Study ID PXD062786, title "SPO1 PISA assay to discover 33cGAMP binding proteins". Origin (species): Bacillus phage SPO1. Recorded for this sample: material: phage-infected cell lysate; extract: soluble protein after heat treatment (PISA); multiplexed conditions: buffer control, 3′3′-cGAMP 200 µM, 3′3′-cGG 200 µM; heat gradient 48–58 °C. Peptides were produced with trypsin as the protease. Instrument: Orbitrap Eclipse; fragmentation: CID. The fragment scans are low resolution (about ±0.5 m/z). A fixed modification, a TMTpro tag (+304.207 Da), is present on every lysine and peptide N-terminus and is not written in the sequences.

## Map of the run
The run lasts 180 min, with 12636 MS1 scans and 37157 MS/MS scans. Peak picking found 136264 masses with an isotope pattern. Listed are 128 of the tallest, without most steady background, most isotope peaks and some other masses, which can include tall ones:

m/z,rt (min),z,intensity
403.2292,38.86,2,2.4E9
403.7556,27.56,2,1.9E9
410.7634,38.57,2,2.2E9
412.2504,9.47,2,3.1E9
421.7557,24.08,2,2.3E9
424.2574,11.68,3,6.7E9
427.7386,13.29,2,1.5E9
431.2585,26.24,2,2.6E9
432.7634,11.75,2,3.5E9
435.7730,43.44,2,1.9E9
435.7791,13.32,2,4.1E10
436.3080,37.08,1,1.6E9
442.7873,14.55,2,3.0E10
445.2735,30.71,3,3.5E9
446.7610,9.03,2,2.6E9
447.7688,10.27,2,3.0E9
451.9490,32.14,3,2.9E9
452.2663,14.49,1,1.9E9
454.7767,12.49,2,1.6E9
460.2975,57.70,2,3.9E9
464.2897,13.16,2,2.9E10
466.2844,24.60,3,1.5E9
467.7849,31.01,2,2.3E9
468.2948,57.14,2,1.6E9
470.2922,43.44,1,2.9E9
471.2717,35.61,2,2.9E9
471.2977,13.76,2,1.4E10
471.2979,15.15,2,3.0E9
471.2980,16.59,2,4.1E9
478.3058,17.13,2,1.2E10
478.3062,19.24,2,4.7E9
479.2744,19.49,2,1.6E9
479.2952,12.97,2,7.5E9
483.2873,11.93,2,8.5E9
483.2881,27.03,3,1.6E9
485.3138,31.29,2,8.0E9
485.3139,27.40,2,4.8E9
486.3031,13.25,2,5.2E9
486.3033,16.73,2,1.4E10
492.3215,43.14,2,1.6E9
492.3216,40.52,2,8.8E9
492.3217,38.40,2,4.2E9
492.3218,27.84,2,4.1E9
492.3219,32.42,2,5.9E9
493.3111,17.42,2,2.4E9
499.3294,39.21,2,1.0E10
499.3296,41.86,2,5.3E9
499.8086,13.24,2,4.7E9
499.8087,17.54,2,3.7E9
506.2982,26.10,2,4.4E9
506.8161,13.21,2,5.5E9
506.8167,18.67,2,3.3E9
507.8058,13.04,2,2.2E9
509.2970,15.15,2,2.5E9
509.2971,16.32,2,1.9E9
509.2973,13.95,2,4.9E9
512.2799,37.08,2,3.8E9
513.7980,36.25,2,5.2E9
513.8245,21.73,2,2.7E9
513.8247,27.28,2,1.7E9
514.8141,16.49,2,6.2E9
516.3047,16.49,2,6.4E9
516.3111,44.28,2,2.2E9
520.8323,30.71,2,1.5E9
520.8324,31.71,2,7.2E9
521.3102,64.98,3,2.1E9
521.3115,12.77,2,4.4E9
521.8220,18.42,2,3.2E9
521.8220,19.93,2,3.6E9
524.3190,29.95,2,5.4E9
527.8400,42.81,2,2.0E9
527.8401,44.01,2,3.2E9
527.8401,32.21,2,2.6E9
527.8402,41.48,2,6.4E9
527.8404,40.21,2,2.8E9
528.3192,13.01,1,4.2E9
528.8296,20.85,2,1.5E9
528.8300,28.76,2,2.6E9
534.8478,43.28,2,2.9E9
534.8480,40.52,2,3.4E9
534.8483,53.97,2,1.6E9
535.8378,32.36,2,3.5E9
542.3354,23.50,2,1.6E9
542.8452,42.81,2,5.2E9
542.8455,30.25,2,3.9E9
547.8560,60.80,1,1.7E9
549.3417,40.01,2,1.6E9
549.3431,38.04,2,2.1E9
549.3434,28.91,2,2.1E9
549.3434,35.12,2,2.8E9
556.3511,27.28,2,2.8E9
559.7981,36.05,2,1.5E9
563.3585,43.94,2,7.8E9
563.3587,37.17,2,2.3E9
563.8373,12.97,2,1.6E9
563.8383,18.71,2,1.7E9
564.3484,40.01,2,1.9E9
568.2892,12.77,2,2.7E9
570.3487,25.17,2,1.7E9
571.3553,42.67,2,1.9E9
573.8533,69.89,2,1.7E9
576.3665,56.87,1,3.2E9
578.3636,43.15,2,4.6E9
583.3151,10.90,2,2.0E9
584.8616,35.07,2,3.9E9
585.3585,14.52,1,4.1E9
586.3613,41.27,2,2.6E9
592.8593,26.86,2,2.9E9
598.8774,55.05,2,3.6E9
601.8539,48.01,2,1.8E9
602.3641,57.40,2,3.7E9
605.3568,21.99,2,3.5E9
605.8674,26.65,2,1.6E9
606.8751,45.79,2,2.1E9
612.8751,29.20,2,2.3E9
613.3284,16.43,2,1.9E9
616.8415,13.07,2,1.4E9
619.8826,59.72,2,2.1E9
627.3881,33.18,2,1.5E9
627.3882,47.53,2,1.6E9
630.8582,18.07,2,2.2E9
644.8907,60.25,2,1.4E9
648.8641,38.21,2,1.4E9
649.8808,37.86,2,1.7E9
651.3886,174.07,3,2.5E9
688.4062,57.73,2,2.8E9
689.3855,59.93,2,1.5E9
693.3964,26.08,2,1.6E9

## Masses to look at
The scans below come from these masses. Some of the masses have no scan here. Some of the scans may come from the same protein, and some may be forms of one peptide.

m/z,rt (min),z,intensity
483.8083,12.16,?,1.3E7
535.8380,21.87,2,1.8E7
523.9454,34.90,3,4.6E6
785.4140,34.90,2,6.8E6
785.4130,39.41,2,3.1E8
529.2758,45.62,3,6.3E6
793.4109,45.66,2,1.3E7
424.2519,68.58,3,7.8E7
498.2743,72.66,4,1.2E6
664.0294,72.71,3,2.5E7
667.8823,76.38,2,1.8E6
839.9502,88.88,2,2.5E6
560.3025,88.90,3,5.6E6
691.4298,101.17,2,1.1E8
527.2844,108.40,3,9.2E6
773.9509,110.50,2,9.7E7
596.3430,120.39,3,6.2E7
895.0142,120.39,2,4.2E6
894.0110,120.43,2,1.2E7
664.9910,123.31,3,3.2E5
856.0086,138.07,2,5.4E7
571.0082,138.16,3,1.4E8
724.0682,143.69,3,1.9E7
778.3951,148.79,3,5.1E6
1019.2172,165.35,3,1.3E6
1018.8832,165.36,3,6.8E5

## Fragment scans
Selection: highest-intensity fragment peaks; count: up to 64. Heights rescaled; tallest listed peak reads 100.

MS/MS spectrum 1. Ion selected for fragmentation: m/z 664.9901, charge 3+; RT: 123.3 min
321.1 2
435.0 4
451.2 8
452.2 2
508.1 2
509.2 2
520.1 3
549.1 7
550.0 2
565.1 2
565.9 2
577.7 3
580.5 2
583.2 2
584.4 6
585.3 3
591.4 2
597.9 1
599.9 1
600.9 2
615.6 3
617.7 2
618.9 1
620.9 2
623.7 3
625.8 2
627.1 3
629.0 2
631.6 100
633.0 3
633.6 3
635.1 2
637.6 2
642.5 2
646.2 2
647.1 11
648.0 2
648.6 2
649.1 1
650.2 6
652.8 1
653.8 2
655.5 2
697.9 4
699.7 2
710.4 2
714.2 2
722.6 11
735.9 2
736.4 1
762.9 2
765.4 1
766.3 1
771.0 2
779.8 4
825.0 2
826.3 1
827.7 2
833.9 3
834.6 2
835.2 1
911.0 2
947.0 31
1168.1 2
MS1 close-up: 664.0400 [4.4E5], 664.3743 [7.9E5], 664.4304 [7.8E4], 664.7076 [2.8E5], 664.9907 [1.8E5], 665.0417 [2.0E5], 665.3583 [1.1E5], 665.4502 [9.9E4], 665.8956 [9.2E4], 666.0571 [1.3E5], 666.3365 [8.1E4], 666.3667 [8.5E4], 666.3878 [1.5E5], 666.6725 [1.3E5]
Assignment: NTGEGFEEYINPYR, low, 50%; else another sequence or form, low, 50%
Protein: Gp27.1 (27.1, B6V2L6), if the peptide is right
Identified fragments:
b10++ 722.6
b11++ 779.8
y3 435.0
y9++ 615.6

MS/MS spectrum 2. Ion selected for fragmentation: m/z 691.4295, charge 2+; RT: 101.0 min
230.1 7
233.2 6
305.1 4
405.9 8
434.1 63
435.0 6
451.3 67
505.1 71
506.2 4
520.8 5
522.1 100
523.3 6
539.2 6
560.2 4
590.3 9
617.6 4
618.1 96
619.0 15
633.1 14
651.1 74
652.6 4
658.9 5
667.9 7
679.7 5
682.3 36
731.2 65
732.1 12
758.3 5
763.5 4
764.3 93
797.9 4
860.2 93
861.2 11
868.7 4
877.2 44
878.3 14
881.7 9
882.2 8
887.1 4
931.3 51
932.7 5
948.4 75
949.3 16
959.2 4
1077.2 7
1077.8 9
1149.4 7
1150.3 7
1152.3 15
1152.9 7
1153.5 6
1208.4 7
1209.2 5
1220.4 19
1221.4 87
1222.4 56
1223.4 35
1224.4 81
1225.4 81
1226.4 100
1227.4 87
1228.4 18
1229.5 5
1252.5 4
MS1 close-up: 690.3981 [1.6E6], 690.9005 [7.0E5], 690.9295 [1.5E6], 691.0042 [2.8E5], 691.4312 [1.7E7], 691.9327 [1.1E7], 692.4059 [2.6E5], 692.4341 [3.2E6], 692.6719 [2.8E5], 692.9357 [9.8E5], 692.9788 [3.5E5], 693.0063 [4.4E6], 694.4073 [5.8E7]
Assignment: EALLEAK, very high, 99%
Identified fragments:
y2 522.1
b3 618.1
y4 764.3
b5 860.2
y6 948.4
y3 651.1
b2 505.1
y1 451.3
b4 731.2
b1 434.1
b6 931.3
y5 877.2
parent-H2O++ 682.3
y6 M+1 949.3
b3 M+1 619.0
y3-H2O 633.1
y5 M+1 878.3
b4 M+1 732.1
b5 M+1 861.2
a3 590.3
a1 405.9
b1 M+1 435.0
y2 M+1 523.3
b2 M+1 506.2

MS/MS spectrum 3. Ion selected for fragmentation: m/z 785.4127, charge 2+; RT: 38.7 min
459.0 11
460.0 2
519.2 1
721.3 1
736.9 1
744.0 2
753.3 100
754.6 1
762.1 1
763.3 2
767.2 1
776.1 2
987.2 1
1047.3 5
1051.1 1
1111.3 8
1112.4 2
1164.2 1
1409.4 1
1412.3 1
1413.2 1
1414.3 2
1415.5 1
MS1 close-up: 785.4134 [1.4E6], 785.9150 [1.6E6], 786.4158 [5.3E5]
Assignment: TIAM[+15.9949]ASTDGVQR, high, 90%
Identified fragments:
y4 459.0
b8 1111.3
y4 M+1 460.0
y7-H2O 744.0
b8 M+1 1112.4

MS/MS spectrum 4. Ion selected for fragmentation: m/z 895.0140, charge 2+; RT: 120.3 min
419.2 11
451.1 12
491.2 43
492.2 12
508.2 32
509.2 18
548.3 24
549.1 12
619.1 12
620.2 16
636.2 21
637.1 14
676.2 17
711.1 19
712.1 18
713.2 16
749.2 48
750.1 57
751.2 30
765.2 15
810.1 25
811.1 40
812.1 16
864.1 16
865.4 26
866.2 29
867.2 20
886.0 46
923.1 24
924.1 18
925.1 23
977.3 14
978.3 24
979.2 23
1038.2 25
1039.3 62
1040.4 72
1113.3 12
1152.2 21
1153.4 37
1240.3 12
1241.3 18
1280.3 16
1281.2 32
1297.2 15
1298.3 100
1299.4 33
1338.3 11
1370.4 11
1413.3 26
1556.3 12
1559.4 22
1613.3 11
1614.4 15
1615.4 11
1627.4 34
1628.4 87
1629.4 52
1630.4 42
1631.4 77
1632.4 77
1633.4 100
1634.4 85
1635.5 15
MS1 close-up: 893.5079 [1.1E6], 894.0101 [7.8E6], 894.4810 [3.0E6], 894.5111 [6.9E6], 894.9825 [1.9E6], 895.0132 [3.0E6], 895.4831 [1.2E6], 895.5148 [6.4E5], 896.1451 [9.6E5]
Assignment: NEYVLDIQGK as its M+2 isotope, high, 95%
Identified fragments:
y4 749.2
y2 508.2
b4 810.1
b6 1038.2
b2 548.3
y3 636.2
b3 711.1
y5 864.1
y8++ 620.2
y6 977.3
y3-NH3 619.1
y1 451.1
b1 419.2

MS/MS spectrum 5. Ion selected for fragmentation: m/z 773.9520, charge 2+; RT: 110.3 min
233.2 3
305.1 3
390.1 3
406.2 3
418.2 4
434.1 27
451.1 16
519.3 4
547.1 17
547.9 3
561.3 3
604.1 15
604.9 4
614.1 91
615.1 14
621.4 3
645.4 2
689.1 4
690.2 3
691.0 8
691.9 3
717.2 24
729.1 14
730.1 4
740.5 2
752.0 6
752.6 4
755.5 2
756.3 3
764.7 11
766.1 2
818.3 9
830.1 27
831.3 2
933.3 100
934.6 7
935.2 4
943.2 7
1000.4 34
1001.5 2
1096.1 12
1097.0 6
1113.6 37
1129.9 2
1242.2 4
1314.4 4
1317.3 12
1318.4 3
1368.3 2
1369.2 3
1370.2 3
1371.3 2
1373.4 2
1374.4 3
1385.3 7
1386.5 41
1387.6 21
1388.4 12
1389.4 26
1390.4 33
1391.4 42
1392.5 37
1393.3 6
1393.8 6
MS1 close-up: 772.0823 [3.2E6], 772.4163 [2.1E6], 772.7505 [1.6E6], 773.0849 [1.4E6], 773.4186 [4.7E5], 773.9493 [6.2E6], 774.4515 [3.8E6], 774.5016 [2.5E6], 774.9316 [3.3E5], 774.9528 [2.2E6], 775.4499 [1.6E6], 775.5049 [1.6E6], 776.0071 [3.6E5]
Assignment: ELGLTDYK, very high, 99%
Identified fragments:
b6 933.3
y2 614.1
y7 1113.6
y6 1000.4
y4 830.1
b1 434.1
b4 717.2
b2 547.1
y1 451.1
b3 604.1
y2 M+1 615.1
y3 729.1
b7 1096.1
parent-H2O++ 764.7
b5 818.3
y5 943.2
b7 M+1 1097.0
b3 M+1 604.9
a2 519.3
y3 M+1 730.1
a1 406.2
b2 M+1 547.9
y6 M+1 1001.5
y4 M+1 831.3

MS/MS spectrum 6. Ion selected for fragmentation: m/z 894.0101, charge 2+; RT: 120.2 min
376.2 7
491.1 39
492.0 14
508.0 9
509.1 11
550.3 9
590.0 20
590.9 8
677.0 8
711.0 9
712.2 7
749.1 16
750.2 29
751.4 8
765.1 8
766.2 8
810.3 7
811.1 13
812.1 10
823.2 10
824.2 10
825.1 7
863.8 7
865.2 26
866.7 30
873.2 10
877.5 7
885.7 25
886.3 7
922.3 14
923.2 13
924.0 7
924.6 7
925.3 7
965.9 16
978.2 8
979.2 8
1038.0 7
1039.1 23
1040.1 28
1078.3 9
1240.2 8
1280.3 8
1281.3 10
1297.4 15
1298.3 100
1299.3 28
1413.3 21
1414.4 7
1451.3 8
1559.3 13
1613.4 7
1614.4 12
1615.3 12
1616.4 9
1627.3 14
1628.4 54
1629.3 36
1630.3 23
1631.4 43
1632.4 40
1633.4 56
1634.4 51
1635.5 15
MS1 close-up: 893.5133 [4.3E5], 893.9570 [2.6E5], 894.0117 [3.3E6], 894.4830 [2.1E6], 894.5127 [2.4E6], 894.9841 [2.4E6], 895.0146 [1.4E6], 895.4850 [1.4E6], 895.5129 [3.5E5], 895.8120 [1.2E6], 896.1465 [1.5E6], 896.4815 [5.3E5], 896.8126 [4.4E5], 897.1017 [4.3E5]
Assignment: NEYVLDIQGK, high, 90%
Identified fragments:
b4 810.3

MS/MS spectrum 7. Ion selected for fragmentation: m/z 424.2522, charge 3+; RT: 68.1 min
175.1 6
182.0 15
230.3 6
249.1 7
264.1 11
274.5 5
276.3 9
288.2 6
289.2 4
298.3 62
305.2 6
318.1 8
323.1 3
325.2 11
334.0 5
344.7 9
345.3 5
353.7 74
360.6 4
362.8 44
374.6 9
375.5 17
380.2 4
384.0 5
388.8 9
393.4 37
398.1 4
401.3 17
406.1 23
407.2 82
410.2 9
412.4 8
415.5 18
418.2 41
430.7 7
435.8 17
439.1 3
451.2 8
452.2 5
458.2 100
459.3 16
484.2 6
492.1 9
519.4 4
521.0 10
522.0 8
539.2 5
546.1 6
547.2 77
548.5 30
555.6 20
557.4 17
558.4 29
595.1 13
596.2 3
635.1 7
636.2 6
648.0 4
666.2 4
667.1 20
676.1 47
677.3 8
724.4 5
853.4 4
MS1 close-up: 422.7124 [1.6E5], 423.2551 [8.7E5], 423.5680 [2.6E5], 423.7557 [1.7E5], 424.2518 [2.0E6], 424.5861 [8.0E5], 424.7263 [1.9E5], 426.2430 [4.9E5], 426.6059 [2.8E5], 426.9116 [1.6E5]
Assignment: LEEHGLLR, very high, 99%
Identified fragments:
y4 458.2
b4++ 407.2
b2 547.2
y5++ 298.3
b3 676.1
y6++ 362.8
b7++ 548.5
b5++ 435.8
y3 401.3
y4 M+1 459.3
y5 595.1
b6++ 492.1
b3 M+1 677.3
y1 175.1
y2 288.2
y6 724.4
y7 853.4
y5 M+1 596.2

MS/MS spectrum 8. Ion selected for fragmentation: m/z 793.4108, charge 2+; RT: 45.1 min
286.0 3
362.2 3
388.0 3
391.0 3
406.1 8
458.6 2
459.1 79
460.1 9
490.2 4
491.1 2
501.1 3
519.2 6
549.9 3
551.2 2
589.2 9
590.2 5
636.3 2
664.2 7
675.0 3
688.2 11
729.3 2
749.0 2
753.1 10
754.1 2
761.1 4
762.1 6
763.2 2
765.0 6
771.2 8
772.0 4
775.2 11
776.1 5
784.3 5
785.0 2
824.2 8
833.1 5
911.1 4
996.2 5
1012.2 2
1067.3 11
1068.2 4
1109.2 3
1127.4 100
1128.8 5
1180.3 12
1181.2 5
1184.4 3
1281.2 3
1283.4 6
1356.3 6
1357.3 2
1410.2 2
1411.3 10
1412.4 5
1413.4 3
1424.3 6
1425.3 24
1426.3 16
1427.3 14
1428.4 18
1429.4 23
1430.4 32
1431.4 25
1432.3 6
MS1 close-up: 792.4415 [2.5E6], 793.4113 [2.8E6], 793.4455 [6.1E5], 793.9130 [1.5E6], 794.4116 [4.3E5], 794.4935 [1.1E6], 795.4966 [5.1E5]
Assignment: TIAM[+31.9898]ASTDGVQR, high, 90%
Identified fragments:
b8 1127.4
y4 459.1
y11 1180.3
y10 1067.3
b4 753.1
b11 1411.3
y4 M+1 460.1
b1 406.1
b5 824.2
y7 762.1
b2 519.2
b10 1283.4
parent-H2O++ 784.3
y9 996.2
b11 M+1 1412.4
y11 M+1 1181.2
y8 833.1
y10 M+1 1068.2
b6 911.1
y2-NH3 286.0
b9 1184.4
b2-H2O 501.1
y7 M+1 763.2
b7 1012.2
b4 M+1 754.1

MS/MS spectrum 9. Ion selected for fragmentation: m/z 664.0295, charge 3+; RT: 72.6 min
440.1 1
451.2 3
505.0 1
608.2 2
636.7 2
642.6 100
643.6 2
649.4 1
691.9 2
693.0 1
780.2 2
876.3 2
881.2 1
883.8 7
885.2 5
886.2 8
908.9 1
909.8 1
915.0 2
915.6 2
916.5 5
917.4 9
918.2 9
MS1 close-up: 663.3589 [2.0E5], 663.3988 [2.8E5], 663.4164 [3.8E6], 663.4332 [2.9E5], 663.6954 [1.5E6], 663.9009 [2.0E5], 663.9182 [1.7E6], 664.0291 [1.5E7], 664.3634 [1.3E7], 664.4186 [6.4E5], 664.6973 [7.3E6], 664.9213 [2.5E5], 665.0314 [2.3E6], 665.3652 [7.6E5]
Assignment: STDRDM[+15.9949]IASLEK, high, 90%
Identified fragments:
y1 451.2

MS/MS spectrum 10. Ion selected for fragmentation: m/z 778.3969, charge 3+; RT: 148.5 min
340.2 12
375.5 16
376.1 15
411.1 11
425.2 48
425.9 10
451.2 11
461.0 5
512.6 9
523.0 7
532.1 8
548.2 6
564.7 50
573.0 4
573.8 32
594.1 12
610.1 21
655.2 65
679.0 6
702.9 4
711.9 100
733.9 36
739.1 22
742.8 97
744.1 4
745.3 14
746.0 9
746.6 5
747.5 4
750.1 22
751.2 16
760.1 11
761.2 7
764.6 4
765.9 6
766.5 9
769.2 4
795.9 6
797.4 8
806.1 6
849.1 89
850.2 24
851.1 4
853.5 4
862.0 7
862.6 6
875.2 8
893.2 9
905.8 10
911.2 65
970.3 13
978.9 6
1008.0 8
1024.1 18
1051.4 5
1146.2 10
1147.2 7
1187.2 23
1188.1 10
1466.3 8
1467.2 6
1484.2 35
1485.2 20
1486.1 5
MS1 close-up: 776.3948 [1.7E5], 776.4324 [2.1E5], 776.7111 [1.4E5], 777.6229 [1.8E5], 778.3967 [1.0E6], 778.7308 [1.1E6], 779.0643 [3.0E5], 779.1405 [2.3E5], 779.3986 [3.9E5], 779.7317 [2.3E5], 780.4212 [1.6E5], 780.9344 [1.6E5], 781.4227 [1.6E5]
Assignment: NIM[+15.9949]AVPTVYLN[+0.9840]GESFGSGR, high, 95%
Identified fragments:
b10++ 711.9
y14++ 742.8
b5 849.1
y9 911.2
b9++ 655.2
b5++ 425.2
b8++ 573.8
b5 M+1 850.2
y11 1187.2
y7 739.1
b4 750.1
y6 610.1
y10 1024.1
y4 376.1
b15-H2O++ 970.3
y11++ 594.1
b3++ 340.2
b14++ 905.8
y11 M+1 1188.1
y9-H2O or y17-NH3++ 893.2
y10++ 512.6
b16++ 1008.0
b2 532.1
y5 523.0
b13++ 862.6
b3 679.0
b17++ 1051.4
b11++ 769.2
b10-H2O++ 702.9

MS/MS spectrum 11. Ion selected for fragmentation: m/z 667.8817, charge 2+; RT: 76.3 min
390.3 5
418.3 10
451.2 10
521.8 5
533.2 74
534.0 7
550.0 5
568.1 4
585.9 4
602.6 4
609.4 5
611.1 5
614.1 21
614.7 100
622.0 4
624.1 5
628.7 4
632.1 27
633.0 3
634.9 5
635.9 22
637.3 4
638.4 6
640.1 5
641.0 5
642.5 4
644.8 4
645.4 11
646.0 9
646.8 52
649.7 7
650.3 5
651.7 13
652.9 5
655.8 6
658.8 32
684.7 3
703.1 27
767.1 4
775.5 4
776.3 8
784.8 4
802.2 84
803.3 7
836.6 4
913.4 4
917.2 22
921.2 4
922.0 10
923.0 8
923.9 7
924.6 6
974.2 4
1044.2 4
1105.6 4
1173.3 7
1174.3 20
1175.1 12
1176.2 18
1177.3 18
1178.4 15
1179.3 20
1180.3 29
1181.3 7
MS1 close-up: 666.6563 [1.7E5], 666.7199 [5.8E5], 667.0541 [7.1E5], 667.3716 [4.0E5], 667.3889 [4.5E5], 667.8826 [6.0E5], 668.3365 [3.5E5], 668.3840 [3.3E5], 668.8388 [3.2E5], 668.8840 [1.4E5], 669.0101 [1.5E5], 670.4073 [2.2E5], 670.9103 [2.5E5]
Assignment: LDVPSGTSVR, high, 85%; else another sequence or form, very low, 15%
Identified fragments:
y8 802.2
b2 533.2
parent-H2O++ 658.8
b3 632.1
y7 703.1
y9 917.2
b3-H2O 614.1
b1 418.3
y8 M+1 803.3
b2 M+1 534.0
b7 974.2
b3 M+1 633.0

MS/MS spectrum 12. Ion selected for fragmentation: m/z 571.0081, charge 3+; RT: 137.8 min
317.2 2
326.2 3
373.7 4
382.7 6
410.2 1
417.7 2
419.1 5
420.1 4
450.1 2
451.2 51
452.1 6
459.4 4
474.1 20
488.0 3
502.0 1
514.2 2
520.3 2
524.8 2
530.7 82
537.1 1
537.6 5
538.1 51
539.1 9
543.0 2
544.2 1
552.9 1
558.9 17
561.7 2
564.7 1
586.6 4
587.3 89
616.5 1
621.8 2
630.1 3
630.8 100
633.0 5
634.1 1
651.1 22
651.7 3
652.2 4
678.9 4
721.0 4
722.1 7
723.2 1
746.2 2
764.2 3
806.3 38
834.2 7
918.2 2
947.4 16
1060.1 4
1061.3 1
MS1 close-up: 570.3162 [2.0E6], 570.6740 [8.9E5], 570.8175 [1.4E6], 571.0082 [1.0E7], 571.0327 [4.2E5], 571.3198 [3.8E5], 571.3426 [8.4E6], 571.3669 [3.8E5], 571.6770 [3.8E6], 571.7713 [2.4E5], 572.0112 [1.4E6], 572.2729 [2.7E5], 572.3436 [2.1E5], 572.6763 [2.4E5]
Assignment: VEDDALILSK, high, 95%
Identified fragments:
b9++ 630.8
b8++ 587.3
b7++ 530.7
y2 538.1
y1 451.2
y3 651.1
b6++ 474.1
b6 947.4
y2 M+1 539.1
b5 834.2
y1 M+1 452.1
y3++ 326.2
b5++ 417.7

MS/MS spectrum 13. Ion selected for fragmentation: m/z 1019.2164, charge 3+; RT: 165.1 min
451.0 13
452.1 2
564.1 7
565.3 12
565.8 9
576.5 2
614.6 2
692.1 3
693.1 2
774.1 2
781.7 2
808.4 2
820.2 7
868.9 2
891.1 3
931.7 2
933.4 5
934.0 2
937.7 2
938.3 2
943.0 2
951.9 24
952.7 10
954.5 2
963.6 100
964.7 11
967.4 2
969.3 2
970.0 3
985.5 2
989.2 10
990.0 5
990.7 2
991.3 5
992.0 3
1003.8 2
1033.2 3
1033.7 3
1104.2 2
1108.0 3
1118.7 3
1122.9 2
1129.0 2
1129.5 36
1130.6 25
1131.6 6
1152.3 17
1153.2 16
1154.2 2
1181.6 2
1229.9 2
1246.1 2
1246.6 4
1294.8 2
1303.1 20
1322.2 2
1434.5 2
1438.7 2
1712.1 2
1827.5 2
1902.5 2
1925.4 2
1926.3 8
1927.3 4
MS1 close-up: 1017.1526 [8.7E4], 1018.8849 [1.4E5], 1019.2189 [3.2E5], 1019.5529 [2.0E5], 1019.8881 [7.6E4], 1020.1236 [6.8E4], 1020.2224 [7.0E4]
Assignment: NEGADVVYPAGDGYNVPVIQQIK as its M+1 isotope, moderate, 80%; else N[+0.9840]EGADVVYPAGDGYNVPVIQQIK, very low, 10%
Identified fragments (first sequence):
b16++ 963.6
y7 1129.5
y7 M+1 1130.6
y15++ 951.9
b22++ 1303.1
b8 1152.3
y1 451.0
y7++ 565.3
b7 989.2
y2 564.1
y4 820.2
b7 M+1 990.0
y5 933.4
y16++ 1033.2
y3 692.1
y8++ 614.6
y11++ 781.7
y1 M+1 452.1

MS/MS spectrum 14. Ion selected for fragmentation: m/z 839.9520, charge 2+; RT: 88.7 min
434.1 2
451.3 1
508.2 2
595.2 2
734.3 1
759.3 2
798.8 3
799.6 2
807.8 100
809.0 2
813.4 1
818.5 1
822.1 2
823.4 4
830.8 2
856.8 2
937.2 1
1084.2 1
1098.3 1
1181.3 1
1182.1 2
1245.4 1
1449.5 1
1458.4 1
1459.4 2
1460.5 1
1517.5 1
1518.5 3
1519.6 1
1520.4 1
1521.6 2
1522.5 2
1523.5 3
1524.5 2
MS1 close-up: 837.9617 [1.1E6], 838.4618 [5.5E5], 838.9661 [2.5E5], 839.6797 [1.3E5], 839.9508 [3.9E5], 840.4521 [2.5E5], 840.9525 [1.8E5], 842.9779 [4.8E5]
Assignment: EM[+15.9949]LENFSGK, high, 90%
Identified fragments:
b4 823.4
parent-H2O++ 830.8
y3 595.2

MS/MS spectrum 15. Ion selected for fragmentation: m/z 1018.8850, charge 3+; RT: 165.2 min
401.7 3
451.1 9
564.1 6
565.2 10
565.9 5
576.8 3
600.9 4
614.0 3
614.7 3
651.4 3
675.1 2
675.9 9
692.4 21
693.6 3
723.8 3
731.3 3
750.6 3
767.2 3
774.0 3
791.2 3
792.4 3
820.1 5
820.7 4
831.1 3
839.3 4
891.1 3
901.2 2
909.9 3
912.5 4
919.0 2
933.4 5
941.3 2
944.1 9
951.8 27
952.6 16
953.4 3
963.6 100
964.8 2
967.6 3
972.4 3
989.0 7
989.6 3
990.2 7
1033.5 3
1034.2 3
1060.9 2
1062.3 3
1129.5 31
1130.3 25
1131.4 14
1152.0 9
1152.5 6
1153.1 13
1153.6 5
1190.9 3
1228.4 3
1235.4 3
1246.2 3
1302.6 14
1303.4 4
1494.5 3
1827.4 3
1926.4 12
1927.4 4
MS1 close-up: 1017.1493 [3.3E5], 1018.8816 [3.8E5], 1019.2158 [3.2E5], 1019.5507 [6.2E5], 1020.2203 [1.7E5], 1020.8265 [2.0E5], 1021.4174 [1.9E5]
Assignment: NEGADVVYPAGDGYNVPVIQQIK, very high, 99%
Identified fragments:
b16++ 963.6
y7 1129.5
y15++ 951.8
y7 M+1 1130.3
y3 692.4
b22++ 1302.6
y7++ 565.2
y1 451.1
b4 675.9
b8 1152.5
y2 564.1
y5 933.4
y12++ 839.3
y3 M+1 693.6
b5 791.2
y16++ 1033.5
y8 1228.4
y8++ 614.7

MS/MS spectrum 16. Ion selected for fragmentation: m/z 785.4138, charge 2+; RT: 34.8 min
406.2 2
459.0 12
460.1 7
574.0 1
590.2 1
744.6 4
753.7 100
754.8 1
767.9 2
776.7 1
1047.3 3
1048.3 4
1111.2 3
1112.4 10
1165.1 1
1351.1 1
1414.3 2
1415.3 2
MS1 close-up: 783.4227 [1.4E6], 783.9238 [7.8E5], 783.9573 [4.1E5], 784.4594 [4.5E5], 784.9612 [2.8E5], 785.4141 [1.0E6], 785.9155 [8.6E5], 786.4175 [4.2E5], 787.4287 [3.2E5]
Assignment: TIAM[+15.9949]ASTDGVQR, high, 90%
Identified fragments:
y4 459.0
b8 1111.2
b3 590.2

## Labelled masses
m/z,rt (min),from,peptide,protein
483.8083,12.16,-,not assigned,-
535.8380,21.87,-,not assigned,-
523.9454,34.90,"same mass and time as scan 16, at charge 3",TIAM[+15.9949]ASTDGVQR,-
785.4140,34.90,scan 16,TIAM[+15.9949]ASTDGVQR,-
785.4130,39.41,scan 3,TIAM[+15.9949]ASTDGVQR,-
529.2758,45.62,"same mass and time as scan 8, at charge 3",TIAM[+31.9898]ASTDGVQR,-
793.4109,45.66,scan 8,TIAM[+31.9898]ASTDGVQR,-
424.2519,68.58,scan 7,LEEHGLLR,-
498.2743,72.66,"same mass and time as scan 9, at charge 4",STDRDM[+15.9949]IASLEK,-
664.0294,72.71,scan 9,STDRDM[+15.9949]IASLEK,-
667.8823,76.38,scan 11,LDVPSGTSVR,-
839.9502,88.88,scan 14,EM[+15.9949]LENFSGK,-
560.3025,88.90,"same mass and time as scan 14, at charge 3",EM[+15.9949]LENFSGK,-
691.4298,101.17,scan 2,EALLEAK,-
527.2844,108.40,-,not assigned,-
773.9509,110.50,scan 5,ELGLTDYK,-
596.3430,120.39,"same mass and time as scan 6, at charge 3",NEYVLDIQGK,-
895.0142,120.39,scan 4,NEYVLDIQGK as its M+2 isotope,-
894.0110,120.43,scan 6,NEYVLDIQGK,-
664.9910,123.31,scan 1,NTGEGFEEYINPYR (only a guess),"Gp27.1 (B6V2L6), if the peptide is right"
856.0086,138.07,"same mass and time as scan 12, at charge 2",VEDDALILSK,-
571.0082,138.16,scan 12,VEDDALILSK,-
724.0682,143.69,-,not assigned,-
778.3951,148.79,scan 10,NIM[+15.9949]AVPTVYLN[+0.9840]GESFGSGR,-
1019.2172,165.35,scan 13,NEGADVVYPAGDGYNVPVIQQIK as its M+1 isotope (uncertain),-
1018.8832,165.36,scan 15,NEGADVVYPAGDGYNVPVIQQIK,-